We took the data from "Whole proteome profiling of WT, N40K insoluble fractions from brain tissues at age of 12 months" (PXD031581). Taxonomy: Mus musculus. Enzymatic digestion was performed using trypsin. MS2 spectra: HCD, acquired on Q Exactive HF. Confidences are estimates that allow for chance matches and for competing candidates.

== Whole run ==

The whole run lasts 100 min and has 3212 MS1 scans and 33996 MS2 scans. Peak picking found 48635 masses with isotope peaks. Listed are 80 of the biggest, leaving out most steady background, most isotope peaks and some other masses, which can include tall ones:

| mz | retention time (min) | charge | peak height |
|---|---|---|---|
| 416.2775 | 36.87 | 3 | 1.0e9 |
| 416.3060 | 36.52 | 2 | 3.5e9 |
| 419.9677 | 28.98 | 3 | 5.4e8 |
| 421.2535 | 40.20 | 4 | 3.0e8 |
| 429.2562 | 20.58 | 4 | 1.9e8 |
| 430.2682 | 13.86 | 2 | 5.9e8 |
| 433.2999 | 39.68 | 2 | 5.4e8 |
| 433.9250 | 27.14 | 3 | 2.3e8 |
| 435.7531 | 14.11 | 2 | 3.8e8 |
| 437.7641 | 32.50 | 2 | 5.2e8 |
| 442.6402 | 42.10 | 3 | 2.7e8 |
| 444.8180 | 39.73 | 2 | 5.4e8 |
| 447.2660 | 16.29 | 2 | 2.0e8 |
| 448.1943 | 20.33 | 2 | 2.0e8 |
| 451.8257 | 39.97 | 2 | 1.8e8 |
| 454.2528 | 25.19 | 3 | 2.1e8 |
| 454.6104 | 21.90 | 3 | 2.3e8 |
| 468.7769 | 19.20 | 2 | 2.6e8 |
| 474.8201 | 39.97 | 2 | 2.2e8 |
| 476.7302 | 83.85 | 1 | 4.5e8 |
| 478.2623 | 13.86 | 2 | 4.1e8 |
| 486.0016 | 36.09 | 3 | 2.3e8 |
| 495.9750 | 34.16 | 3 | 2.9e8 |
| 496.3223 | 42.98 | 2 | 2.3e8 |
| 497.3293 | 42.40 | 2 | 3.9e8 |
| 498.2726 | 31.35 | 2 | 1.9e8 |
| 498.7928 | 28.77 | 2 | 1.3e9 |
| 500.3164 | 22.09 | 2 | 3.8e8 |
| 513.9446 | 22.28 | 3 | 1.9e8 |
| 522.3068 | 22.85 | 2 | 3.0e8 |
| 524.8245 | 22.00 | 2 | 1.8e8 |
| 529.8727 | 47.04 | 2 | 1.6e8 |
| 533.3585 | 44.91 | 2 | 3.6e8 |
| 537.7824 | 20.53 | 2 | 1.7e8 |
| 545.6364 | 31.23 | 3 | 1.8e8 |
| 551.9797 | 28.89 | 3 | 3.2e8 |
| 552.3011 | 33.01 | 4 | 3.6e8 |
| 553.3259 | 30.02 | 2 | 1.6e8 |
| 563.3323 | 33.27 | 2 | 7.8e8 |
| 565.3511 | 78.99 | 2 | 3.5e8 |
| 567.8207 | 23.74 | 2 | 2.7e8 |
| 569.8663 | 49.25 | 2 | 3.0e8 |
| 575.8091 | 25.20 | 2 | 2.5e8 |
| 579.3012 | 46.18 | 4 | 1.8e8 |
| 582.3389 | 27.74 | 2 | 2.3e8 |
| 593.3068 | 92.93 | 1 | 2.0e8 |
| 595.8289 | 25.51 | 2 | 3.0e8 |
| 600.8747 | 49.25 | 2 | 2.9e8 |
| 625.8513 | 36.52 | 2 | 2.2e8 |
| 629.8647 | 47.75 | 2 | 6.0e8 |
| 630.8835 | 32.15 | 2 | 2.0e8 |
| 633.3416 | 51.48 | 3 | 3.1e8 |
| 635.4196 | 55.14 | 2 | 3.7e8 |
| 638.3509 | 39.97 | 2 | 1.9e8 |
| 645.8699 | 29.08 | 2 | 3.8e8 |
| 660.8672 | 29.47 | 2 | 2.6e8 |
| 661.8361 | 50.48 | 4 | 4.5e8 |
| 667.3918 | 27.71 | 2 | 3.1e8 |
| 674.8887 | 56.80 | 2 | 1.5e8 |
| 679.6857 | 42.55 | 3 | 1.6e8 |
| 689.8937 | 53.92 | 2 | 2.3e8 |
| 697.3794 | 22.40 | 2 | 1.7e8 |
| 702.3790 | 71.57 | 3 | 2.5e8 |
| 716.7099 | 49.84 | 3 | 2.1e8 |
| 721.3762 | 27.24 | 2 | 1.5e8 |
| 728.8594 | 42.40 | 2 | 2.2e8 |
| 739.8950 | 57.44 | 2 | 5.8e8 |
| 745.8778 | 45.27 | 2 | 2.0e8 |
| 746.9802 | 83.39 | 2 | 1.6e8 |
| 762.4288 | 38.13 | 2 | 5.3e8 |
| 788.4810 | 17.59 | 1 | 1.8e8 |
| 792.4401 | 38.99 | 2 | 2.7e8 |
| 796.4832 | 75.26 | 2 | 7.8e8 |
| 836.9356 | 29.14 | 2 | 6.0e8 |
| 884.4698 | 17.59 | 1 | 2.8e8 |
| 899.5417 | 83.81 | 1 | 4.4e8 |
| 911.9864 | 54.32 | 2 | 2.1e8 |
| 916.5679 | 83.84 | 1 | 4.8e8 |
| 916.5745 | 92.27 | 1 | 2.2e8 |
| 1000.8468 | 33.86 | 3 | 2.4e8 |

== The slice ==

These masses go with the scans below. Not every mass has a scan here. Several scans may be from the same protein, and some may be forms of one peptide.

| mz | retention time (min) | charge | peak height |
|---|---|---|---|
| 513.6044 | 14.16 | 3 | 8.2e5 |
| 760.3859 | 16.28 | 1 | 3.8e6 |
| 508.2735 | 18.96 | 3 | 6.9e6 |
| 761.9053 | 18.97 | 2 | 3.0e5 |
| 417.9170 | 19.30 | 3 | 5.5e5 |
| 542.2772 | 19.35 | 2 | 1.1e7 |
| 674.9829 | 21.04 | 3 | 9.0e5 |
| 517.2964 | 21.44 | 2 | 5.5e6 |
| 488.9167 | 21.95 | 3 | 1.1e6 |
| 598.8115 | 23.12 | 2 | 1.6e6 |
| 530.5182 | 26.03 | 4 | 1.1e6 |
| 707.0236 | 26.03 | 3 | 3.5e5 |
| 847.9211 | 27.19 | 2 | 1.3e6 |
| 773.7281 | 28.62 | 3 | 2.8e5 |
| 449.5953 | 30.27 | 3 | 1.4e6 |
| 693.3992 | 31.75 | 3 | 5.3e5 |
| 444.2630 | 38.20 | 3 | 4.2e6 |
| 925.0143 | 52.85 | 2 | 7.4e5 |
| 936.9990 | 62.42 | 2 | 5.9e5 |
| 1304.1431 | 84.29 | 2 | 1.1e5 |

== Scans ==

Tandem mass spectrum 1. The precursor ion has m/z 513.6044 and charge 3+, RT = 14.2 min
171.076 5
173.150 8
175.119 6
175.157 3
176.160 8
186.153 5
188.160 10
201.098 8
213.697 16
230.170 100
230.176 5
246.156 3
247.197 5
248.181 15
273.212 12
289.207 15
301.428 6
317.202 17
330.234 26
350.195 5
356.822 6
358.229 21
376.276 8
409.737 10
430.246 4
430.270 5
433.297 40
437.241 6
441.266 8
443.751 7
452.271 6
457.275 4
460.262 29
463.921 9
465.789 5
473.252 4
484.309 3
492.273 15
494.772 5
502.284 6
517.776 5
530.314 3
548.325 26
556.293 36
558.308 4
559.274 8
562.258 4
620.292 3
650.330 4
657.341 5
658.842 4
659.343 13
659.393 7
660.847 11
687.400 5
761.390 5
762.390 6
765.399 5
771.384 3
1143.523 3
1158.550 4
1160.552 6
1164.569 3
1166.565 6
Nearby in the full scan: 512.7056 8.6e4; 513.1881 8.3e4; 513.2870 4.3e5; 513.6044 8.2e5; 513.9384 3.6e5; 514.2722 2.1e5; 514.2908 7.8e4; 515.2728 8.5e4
Interpretation: [+229.1629]-QM[+15.9949]DTNRDGK[+229.1629] [very strong, 99%]
Assignments: [(230.170, "cleaved tag"), (433.297, "y2+"), (556.293, "b3-CH4SO+"), (460.262, "y6++"), (330.234, "a1+"), (548.325, "y3+"), (358.229, "b1+"), (492.273, "precursor-CH4SO+++"), (409.737, "y5++"), (376.276, "y1+"), (441.266, "b2-CH4SO+"), (517.776, "y7++"), (657.341, "b4-CH4SO+"), (687.400, "y4-NH3+"), (771.384, "b5-CH4SO+"), (530.314, "y3-H2O+"), (620.292, "b3+")]

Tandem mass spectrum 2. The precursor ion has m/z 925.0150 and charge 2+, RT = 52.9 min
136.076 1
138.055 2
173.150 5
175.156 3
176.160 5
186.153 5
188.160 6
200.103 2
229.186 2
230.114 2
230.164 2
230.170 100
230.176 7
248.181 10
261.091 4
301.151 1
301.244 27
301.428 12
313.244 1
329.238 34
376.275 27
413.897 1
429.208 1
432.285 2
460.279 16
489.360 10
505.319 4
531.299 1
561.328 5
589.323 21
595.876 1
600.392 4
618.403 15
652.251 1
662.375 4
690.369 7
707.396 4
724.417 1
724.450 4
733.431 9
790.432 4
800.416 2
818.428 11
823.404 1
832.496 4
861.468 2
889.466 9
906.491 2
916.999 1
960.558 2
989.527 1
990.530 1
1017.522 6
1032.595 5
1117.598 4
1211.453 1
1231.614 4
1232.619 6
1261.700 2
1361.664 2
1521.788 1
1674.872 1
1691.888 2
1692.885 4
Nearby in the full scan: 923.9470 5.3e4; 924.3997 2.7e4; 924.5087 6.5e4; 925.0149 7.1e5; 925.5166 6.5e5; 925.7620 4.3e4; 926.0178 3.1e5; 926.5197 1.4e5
Interpretation: [+229.1629]-VMETQAQVDELK[+229.1629] [very strong, 99%]
Assignments: [(230.170, "cleaved tag"), (329.238, "b1+"), (376.275, "y1+"), (301.244, "a1+"), (589.323, "b3+"), (460.279, "b2+"), (618.403, "y3+"), (818.428, "b5+"), (489.360, "y2+"), (733.431, "y4+"), (889.466, "b6+"), (690.369, "b4+"), (1017.522, "b7+"), (561.328, "a3+"), (261.091, "internal ME"), (790.432, "a5+"), (832.496, "y5+"), (600.392, "y3-H2O+"), (1231.614, "b9+"), (662.375, "a4+"), (800.416, "b5-H2O+"), (432.285, "a2+"), (200.103, "internal QA"), (960.558, "y6+"), (861.468, "a6+"), (230.114, "internal TQ"), (429.208, "internal TQAQ"), (990.530, "a7+ isotope"), (301.151, "internal TQA"), (989.527, "a7+")]

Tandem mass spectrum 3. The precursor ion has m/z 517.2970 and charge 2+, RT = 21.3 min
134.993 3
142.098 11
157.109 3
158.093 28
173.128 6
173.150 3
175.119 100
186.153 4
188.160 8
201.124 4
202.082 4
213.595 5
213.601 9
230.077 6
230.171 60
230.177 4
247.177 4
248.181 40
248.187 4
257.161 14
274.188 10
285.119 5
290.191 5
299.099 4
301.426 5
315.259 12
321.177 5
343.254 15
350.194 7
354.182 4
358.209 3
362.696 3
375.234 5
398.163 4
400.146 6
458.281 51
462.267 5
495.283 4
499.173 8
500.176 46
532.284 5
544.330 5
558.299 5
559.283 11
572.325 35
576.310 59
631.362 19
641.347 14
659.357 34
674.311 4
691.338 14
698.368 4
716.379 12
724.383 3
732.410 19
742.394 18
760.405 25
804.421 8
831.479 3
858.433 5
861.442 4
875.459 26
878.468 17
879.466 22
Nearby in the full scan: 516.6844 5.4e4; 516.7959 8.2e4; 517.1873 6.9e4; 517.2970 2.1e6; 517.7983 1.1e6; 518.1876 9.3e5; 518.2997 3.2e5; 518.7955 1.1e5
Interpretation: [+229.1629]-LDNSTVR [very strong, 99%]
Assignments: [(175.119, "y1+"), (230.171, "cleaved tag"), (576.310, "y5+"), (458.281, "b2+"), (572.325, "b3+"), (659.357, "b4+"), (158.093, "y1-NH3+"), (760.405, "b5+"), (732.410, "a5+"), (631.362, "a4+"), (742.394, "b5-H2O+"), (343.254, "b1+"), (641.347, "b4-H2O+"), (257.161, "y2-NH3+"), (691.338, "y6+"), (315.259, "a1+"), (559.283, "y5-NH3+"), (274.188, "y2+"), (173.128, "internal TV-CO"), (230.077, "internal DN"), (462.267, "y4+"), (558.299, "y5-H2O+"), (375.234, "y3+"), (544.330, "a3+"), (201.124, "internal TV"), (674.311, "y6-NH3+"), (202.082, "internal NS"), (157.109, "y1-H2O+"), (358.209, "y3-NH3+")]

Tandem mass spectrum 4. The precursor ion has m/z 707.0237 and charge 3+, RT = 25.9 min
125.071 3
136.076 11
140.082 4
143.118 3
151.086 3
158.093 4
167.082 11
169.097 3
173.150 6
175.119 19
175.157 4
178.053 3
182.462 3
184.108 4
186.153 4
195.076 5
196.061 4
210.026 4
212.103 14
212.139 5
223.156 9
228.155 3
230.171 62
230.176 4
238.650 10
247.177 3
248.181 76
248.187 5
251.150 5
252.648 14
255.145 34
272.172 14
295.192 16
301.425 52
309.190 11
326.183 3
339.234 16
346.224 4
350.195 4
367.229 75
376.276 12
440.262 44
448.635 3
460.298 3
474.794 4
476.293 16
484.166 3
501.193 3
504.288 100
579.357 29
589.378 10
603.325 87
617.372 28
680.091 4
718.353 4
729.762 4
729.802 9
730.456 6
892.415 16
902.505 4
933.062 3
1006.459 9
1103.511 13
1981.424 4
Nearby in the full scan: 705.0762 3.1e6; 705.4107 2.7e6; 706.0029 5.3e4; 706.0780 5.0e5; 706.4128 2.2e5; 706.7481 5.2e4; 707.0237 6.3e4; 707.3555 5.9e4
Interpretation: [+229.1629]-HHIIGDNPNSSDYPAPR [very strong, 99%]
Assignments: [(504.288, "b2+"), (603.325, "y5+"), (367.229, "b1+"), (230.171, "cleaved tag"), (440.262, "y4+"), (255.145, "y2-NH3+"), (617.372, "b3+"), (175.119, "y1+"), (476.293, "a2+"), (892.415, "y8+"), (339.234, "a1+"), (252.648, "b2++"), (272.172, "y2+"), (212.103, "internal NP"), (1103.511, "y10+"), (136.076, "imm(Y)"), (309.190, "b3++"), (589.378, "a3+"), (223.156, "internal HI-CO"), (1006.459, "y9+"), (730.456, "b4+"), (251.150, "internal HI"), (718.353, "y6+"), (184.108, "internal NP-CO"), (902.505, "b6+"), (158.093, "y1-NH3+"), (326.183, "y3-NH3+"), (501.193, "internal PNSSD"), (169.097, "internal PA")]

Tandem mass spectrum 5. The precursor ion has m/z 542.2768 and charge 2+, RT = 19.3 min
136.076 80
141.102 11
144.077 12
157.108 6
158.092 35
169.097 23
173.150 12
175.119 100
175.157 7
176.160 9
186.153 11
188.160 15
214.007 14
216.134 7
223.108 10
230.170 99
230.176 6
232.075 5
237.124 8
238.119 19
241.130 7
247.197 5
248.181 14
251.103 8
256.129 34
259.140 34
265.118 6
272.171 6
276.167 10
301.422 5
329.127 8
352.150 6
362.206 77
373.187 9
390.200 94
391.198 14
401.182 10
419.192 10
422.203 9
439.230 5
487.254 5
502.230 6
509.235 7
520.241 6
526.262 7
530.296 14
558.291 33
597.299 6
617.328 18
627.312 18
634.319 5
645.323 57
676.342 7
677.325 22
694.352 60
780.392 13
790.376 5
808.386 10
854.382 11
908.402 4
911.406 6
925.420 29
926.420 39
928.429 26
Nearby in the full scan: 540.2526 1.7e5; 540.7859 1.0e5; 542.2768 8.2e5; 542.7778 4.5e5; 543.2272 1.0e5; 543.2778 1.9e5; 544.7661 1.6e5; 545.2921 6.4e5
Interpretation: [+229.1629]-C[+57.0215]PASYTR [very strong, 99%]
Assignments: [(175.119, "y1+"), (230.170, "cleaved tag"), (390.200, "b1+"), (136.076, "imm(Y)"), (362.206, "a1+"), (694.352, "y6+"), (645.323, "b4+"), (158.092, "y1-NH3+"), (259.140, "y2-NH3+"), (256.129, "internal PAS"), (558.291, "b3+"), (169.097, "internal PA"), (677.325, "y6-NH3+"), (238.119, "internal PAS-H2O"), (627.312, "b4-H2O+"), (617.328, "a4+"), (530.296, "a3+"), (780.392, "a5+"), (141.102, "internal PA-CO"), (223.108, "internal SY-CO"), (419.192, "internal PASY"), (808.386, "b5+"), (276.167, "y2+"), (422.203, "y3-NH3+"), (251.103, "internal SY"), (237.124, "internal YT-CO"), (676.342, "y6-H2O+"), (526.262, "y4+"), (509.235, "y4-NH3+"), (597.299, "y5+"), (520.241, "internal PASYT"), (265.118, "internal YT"), (157.108, "y1-H2O+"), (352.150, "internal SYT"), (439.230, "y3+"), (487.254, "b2+"), (790.376, "b5-H2O+")]

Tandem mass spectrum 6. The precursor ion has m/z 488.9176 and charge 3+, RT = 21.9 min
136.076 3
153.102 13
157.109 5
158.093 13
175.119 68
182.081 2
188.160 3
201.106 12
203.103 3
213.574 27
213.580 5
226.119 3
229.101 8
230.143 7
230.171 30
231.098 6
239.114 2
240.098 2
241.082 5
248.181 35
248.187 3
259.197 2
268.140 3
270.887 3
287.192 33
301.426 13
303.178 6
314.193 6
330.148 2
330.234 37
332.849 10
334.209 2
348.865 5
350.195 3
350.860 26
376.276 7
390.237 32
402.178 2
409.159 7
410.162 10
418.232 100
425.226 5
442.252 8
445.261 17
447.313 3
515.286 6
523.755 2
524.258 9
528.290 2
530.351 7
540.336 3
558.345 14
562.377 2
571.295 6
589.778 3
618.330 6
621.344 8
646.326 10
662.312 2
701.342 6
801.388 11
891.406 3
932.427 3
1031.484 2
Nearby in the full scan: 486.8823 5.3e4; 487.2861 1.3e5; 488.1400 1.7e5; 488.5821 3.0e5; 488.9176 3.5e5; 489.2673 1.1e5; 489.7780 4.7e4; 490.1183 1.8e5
Interpretation: [+229.1629]-GMPMTEEQRR selected as M+1 [very strong, 99%]
Assignments: [(418.232, "b2+"), (175.119, "y1+"), (287.192, "b1+"), (390.237, "a2+"), (230.171, "cleaved tag"), (158.093, "y1-NH3+"), (201.106, "internal MP-CO"), (801.388, "y6-NH3+"), (646.326, "b4+"), (524.258, "y8++ isotope"), (229.101, "internal MP"), (442.252, "y3-NH3+"), (230.143, "y3++"), (515.286, "b3+"), (571.295, "y4-NH3+"), (618.330, "a4+"), (314.193, "y2-NH3+"), (231.098, "internal TE"), (157.109, "y1-H2O+"), (203.103, "internal TE-CO"), (932.427, "y7-NH3+"), (523.755, "y8++"), (330.148, "internal PMT"), (259.197, "a1+")]

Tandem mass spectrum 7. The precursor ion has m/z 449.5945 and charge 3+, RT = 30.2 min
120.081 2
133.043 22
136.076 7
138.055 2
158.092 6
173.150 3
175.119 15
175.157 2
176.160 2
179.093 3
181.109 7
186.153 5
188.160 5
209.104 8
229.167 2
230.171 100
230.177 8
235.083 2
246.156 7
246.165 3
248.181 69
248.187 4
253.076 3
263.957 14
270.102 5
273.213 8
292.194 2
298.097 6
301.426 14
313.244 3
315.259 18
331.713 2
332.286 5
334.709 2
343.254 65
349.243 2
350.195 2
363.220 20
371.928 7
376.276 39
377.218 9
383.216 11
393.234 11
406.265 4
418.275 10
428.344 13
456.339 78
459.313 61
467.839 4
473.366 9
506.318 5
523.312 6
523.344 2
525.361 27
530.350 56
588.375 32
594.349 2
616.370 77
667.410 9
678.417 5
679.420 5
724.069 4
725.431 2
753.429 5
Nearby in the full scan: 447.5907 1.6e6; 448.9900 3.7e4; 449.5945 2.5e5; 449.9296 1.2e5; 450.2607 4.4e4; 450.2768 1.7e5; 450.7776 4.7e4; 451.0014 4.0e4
Interpretation: [+229.1629]-LLC[+57.0215]HAM[+15.9949]K[+229.1629] [very strong, 99%]
Assignments: [(230.171, "cleaved tag"), (456.339, "b2+"), (616.370, "b3+"), (343.254, "b1+"), (459.313, "y2-CH4SO+"), (530.350, "y3-CH4SO+"), (376.276, "y1+"), (588.375, "a3+"), (133.043, "imm(C(cam))"), (315.259, "a1+"), (428.344, "a2+"), (377.218, "b4++"), (667.410, "y4-CH4SO+"), (523.312, "y2+"), (753.429, "b4+"), (725.431, "a4+"), (594.349, "y3+")]

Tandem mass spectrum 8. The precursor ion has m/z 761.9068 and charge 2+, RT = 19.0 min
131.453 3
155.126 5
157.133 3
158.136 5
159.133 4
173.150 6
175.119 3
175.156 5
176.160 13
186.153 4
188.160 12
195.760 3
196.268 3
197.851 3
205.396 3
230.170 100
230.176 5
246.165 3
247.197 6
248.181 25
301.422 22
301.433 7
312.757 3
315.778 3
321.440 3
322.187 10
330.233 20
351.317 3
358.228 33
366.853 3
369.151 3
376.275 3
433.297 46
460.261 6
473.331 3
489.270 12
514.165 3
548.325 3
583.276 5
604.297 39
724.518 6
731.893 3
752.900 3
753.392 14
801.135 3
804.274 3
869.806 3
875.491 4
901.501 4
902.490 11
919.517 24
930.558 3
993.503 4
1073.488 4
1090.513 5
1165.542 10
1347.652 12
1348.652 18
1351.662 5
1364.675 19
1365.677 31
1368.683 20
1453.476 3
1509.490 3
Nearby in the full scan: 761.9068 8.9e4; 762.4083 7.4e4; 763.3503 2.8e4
Compared with scan 1, this peptide measures about 15.99 Da lighter. Shared peaks include scan 1's b1+, y1+, y2+, y3+ and y6++. Shifted by that mass: that scan's b3+ to 604.297.
Interpretation: [+229.1629]-QMDTNRDGK[+229.1629] [very strong, 99%]
Assignments: [(230.170, "cleaved tag"), (433.297, "y2+"), (604.297, "b3+"), (358.228, "b1+"), (919.517, "y6+"), (330.233, "a1+"), (753.392, "precursor-NH3++"), (489.270, "b2+"), (902.490, "y6-NH3+"), (460.261, "y6++"), (1090.513, "b7+"), (1073.488, "b7-NH3+"), (901.501, "y6-H2O+"), (376.275, "y1+"), (752.900, "precursor-H2O++"), (548.325, "y3+")]

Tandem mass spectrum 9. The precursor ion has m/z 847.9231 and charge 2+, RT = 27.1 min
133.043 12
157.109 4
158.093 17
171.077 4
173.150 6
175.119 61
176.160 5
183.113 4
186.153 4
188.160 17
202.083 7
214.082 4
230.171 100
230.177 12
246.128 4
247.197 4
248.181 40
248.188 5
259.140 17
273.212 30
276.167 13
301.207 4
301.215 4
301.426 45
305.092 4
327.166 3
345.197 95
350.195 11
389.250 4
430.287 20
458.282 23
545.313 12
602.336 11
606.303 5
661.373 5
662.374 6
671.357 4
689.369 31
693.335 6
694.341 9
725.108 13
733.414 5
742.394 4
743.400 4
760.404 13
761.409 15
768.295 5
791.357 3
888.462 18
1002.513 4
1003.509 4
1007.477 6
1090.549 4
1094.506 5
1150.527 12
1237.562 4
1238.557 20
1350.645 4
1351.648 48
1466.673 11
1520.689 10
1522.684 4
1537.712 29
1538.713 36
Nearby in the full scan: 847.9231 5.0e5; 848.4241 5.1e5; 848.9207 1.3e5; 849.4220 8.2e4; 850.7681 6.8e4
Interpretation: [+229.1629]-DLSGSAQNSGC[+57.0215]LTR [very strong, 99%]
Assignments: [(230.171, "cleaved tag"), (345.197, "b1+"), (175.119, "y1+"), (689.369, "b5+"), (458.282, "b2+"), (430.287, "a2+"), (888.462, "b7+"), (259.140, "y2-NH3+"), (158.093, "y1-NH3+"), (760.404, "b6+"), (276.167, "y2+"), (133.043, "imm(C(cam))"), (545.313, "b3+"), (1150.527, "y11+"), (602.336, "b4+"), (693.335, "y6+"), (606.303, "y5+"), (661.373, "a5+"), (1237.562, "y12+"), (1003.509, "b8+ isotope"), (389.250, "y3+"), (1350.645, "y13+"), (1002.513, "b8+"), (742.394, "b6-H2O+"), (671.357, "b5-H2O+"), (157.109, "y1-H2O+"), (305.092, "internal SGC[+57.0215]")]

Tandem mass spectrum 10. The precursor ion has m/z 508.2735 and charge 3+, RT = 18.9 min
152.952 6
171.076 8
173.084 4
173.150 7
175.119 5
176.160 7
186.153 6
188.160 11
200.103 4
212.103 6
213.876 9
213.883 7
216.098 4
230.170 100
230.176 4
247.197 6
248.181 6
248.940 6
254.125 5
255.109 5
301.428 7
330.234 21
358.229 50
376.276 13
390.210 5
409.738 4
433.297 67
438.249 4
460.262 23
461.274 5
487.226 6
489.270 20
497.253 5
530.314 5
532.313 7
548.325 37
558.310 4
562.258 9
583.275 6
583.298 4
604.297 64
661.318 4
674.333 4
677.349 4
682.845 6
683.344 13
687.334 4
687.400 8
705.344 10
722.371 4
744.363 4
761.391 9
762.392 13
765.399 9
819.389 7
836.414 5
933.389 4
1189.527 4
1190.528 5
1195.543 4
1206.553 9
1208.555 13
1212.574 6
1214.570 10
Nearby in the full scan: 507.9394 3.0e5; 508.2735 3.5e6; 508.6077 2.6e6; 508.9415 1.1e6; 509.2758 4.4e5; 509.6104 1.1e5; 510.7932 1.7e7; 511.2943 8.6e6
Same neutral mass as scan 8, in a different charge state and at about the same time. Shared peaks include scan 8's b1+, b2+, b3+, y1+, y2+, y3+ and y6++.
Interpretation: [+229.1629]-QMDTNRDGK[+229.1629] [very strong, 99%]
Assignments: [(230.170, "cleaved tag"), (433.297, "y2+"), (604.297, "b3+"), (358.229, "b1+"), (548.325, "y3+"), (460.262, "y6++"), (330.234, "a1+"), (489.270, "b2+"), (376.276, "y1+"), (705.344, "b4+"), (687.400, "y4-NH3+"), (819.389, "b5+"), (487.226, "internal DTNR"), (530.314, "y3-H2O+"), (461.274, "a2+"), (583.298, "y8++"), (409.738, "y5++"), (687.334, "b4-H2O+"), (216.098, "internal TN"), (677.349, "a4+")]

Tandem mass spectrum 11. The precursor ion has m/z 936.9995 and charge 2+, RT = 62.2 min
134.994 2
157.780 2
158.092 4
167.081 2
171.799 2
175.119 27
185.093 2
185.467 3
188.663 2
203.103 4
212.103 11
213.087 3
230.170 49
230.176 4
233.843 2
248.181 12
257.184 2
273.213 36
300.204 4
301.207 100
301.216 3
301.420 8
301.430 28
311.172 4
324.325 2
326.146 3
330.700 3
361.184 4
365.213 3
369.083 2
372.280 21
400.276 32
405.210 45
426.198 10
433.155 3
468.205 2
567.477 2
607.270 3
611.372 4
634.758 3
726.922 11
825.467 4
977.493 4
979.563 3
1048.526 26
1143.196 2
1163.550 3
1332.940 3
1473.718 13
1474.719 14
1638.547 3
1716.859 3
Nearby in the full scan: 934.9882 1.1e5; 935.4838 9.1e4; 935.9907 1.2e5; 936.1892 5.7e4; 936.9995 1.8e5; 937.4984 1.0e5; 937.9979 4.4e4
Interpretation: [+229.1629]-AVPNVDAGSIISDTER [very strong, 99%]
Assignments: [(301.207, "b1+"), (230.170, "cleaved tag"), (405.210, "y3+"), (273.213, "a1+"), (400.276, "b2+"), (175.119, "y1+"), (1048.526, "y10+"), (372.280, "a2+"), (1474.719, "y14+ isotope"), (1473.718, "y14+"), (212.103, "internal PN"), (426.198, "internal PNVD"), (611.372, "b4+"), (825.467, "b6+"), (311.172, "internal VPN"), (158.092, "y1-NH3+"), (977.493, "y9+"), (1163.550, "y11+"), (607.270, "y5+"), (433.155, "internal SDTE")]

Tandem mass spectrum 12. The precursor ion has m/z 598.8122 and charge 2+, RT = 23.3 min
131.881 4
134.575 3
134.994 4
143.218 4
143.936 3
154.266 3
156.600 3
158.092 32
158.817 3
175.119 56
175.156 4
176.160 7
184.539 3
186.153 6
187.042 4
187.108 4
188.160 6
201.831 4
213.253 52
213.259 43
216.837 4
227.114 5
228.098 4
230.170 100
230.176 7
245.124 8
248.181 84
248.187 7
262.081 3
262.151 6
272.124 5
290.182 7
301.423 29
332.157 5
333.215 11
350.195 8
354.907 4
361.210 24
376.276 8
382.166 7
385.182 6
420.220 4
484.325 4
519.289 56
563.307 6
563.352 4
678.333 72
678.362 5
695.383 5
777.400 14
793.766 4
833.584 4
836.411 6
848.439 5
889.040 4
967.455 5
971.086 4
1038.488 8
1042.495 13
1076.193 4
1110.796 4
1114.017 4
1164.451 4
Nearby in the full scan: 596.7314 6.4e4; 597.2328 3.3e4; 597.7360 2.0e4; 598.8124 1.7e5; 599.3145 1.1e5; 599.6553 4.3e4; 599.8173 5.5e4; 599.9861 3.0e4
Interpretation: [+229.1629]-MTTDVASSR [very strong, 99%]
Assignments: [(230.170, "cleaved tag"), (678.333, "b4+"), (175.119, "y1+"), (519.289, "y5+"), (158.092, "y1-NH3+"), (361.210, "b1+"), (777.400, "b5+"), (333.215, "a1+"), (245.124, "y2-NH3+"), (563.307, "b3+"), (262.151, "y2+"), (836.411, "y8+"), (332.157, "y3-NH3+"), (848.439, "b6+"), (420.220, "y4+")]

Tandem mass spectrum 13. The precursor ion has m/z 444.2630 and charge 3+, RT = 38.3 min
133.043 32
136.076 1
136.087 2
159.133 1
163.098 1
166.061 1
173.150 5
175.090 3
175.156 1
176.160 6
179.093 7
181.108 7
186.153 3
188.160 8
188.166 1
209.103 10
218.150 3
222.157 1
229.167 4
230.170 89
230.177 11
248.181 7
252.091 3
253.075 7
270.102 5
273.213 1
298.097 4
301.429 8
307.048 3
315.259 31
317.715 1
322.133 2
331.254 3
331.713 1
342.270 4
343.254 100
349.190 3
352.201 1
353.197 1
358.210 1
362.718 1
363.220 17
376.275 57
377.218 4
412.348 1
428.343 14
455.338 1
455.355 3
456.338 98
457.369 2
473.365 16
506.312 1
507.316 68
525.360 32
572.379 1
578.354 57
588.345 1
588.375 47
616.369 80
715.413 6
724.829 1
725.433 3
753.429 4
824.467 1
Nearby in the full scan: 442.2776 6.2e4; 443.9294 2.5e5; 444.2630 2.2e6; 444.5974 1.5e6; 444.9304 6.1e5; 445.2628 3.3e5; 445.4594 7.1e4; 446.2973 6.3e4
Against scan 7, the neutral mass is about 15.99 Da lighter. The peaks in common include that scan's b1+, b2+, b3+, b4+, b4++ and y1+. Moved by the same mass: that scan's y2+ to 507.316, y3+ to 578.354.
Interpretation: [+229.1629]-LLC[+57.0215]HAMK[+229.1629] [very strong, 99%]
Assignments: [(343.254, "b1+"), (456.338, "b2+"), (230.170, "cleaved tag"), (616.369, "b3+"), (507.316, "y2+"), (376.275, "y1+"), (578.354, "y3+"), (588.375, "a3+"), (133.043, "imm(C(cam))"), (315.259, "a1+"), (428.343, "a2+"), (209.103, "internal HA"), (181.108, "internal HA-CO"), (715.413, "y4+"), (270.102, "internal C[+57.0215]H-CO"), (753.429, "b4+"), (298.097, "internal C[+57.0215]H"), (377.218, "b4++"), (725.433, "a4+"), (358.210, "y4++"), (824.467, "b5+")]

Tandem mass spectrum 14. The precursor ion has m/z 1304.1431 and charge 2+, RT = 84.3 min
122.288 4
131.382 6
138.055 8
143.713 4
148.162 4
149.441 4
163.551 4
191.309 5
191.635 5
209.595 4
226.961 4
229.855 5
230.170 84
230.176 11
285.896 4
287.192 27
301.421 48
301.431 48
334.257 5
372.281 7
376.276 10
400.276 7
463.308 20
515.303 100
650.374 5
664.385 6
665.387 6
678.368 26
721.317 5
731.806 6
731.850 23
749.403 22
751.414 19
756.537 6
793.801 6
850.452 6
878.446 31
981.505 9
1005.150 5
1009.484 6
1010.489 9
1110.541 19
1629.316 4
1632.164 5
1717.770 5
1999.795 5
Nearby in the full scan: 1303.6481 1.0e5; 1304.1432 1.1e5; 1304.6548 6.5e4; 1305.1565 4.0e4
Interpretation: [+229.1629]-GLDYAEMTATTLETESSNSK[+229.1629] selected as M+1 [strong, 90%]
Assignments: [(515.303, "b3+"), (230.170, "cleaved tag"), (878.446, "b6+"), (287.192, "b1+"), (678.368, "b4+"), (749.403, "b5+"), (463.308, "y2+"), (751.414, "y5+"), (1110.541, "b8+"), (376.276, "y1+"), (981.505, "y7+"), (1010.489, "b7+ isotope"), (372.281, "a2+"), (400.276, "b2+"), (850.452, "a6+"), (665.387, "y4+ isotope"), (664.385, "y4+"), (1009.484, "b7+"), (650.374, "a4+")]

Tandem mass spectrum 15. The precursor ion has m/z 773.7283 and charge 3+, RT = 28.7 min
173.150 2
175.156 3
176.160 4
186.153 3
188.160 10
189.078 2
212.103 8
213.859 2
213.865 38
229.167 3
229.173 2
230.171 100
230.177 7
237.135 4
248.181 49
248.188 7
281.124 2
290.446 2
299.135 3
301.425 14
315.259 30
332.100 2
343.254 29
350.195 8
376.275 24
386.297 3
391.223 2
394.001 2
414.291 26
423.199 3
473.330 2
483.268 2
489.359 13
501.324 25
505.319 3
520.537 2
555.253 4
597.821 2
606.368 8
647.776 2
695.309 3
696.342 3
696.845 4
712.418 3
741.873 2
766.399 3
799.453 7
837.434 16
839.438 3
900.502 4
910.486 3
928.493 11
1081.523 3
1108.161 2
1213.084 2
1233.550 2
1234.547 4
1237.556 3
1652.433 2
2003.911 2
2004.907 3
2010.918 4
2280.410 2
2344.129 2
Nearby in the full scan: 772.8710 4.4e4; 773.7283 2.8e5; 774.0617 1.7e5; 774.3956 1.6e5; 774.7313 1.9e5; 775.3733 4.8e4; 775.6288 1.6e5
Interpretation: [+229.1629]-LASPNSEPRGEDAC[+57.0215]TEK[+229.1629] [very strong, 99%]
Assignments: [(230.171, "cleaved tag"), (315.259, "a1+"), (343.254, "b1+"), (414.291, "b2+"), (501.324, "b3+"), (376.275, "y1+"), (837.434, "y5+"), (928.493, "b7+"), (606.368, "y3+"), (799.453, "b6+"), (555.253, "internal PRGED"), (900.502, "a7+"), (696.845, "y10++ isotope"), (696.342, "y10++"), (505.319, "y2+"), (910.486, "b7-H2O+"), (712.418, "b5+"), (766.399, "y4+"), (386.297, "a2+"), (299.135, "internal SPN"), (741.873, "b12++"), (281.124, "internal SPN-H2O"), (473.330, "a3+")]

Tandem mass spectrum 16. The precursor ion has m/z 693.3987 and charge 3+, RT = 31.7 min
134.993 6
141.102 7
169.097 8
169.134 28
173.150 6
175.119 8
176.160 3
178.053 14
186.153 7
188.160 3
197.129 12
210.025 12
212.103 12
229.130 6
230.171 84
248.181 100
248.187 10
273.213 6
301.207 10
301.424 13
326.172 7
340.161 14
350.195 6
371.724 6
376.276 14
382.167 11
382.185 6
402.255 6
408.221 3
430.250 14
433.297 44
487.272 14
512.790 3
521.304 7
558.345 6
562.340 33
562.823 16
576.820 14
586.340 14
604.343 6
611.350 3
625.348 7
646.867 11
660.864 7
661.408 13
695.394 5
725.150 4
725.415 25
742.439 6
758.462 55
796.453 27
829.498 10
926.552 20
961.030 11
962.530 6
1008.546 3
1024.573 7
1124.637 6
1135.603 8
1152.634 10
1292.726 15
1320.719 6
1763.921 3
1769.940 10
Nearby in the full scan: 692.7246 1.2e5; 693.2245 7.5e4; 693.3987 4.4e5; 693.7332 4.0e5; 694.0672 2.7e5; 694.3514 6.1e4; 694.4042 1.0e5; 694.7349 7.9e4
Interpretation: [+229.1629]-AEGVRAPNQPAPVEGK[+229.1629] [very strong, 99%]
Assignments: [(230.171, "cleaved tag"), (758.462, "y5+"), (433.297, "y2+"), (562.340, "y3+"), (169.134, "internal PV-CO"), (796.453, "y13++"), (725.415, "b5-NH3+"), (926.552, "y7+"), (1292.726, "a11+"), (430.250, "b2+"), (576.820, "b9++"), (487.272, "b3+"), (340.161, "internal PNQ"), (586.340, "b4+"), (376.276, "y1+"), (661.408, "y4+"), (212.103, "internal PN"), (197.129, "internal PV"), (301.207, "b1+"), (1152.634, "b9+"), (829.498, "y6+"), (1135.603, "b9-NH3+"), (169.097, "internal AP"), (141.102, "internal AP-CO"), (1024.573, "b8+"), (326.172, "internal PVE"), (660.864, "b11++"), (625.348, "b10++"), (402.255, "a2+"), (1320.719, "b11+"), (371.724, "b5++"), (273.213, "a1+"), (1124.637, "a9+"), (558.345, "a4+"), (742.439, "b5+"), (512.790, "b8++")]

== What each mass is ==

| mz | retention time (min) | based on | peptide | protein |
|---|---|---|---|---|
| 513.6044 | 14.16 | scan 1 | [+229.1629]-QM[+15.9949]DTNRDGK[+229.1629] | Ncald |
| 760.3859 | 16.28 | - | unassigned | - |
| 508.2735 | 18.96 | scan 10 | [+229.1629]-QMDTNRDGK[+229.1629] | Ncald |
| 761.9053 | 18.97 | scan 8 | [+229.1629]-QMDTNRDGK[+229.1629] | Ncald |
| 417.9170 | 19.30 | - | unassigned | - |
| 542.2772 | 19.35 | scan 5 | [+229.1629]-C[+57.0215]PASYTR | Sorbs2 (or a close relative) |
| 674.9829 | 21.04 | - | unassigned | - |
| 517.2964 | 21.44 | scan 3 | [+229.1629]-LDNSTVR | Ppfia2 |
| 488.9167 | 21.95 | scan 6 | [+229.1629]-GMPMTEEQRR selected as M+1 | Nbea |
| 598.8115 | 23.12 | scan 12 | [+229.1629]-MTTDVASSR | Ppfia2 |
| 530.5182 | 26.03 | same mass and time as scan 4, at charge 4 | [+229.1629]-HHIIGDNPNSSDYPAPR | Nbea |
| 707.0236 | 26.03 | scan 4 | [+229.1629]-HHIIGDNPNSSDYPAPR | Nbea |
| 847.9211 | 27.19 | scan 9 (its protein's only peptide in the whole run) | [+229.1629]-DLSGSAQNSGC[+57.0215]LTR | Kcnq5 (rests on one peptide) |
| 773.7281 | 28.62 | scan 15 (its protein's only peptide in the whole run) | [+229.1629]-LASPNSEPRGEDAC[+57.0215]TEK[+229.1629] | Rgs20 (rests on one peptide) |
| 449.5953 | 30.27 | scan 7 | [+229.1629]-LLC[+57.0215]HAM[+15.9949]K[+229.1629] | Nbea |
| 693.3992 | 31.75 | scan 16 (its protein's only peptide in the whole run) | [+229.1629]-AEGVRAPNQPAPVEGK[+229.1629] | Rtn1 (rests on one peptide) |
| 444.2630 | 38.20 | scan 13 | [+229.1629]-LLC[+57.0215]HAMK[+229.1629] | Nbea |
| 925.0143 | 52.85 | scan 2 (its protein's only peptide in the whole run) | [+229.1629]-VMETQAQVDELK[+229.1629] | Vamp7 (rests on one peptide) |
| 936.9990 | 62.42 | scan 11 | [+229.1629]-AVPNVDAGSIISDTER | Nbea |
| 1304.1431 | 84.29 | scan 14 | [+229.1629]-GLDYAEMTATTLETESSNSK[+229.1629] selected as M+1 | Nbea |

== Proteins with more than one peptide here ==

- Scans 3 and 12: 2 peptides of Liprin-alpha-2 (Ppfia2, Q8BSS9). These scans cover residues 1235-1243 and 1247-1253 of its 1257 residues.
- Scans 4, 6, 7, 11, 13 and 14: 5 peptides of Neurobeachin (Nbea, Q9EPN1). These scans cover residues 1221-1256, 1299-1308, 1959-1965 and 2747-2763 of its 2936 residues.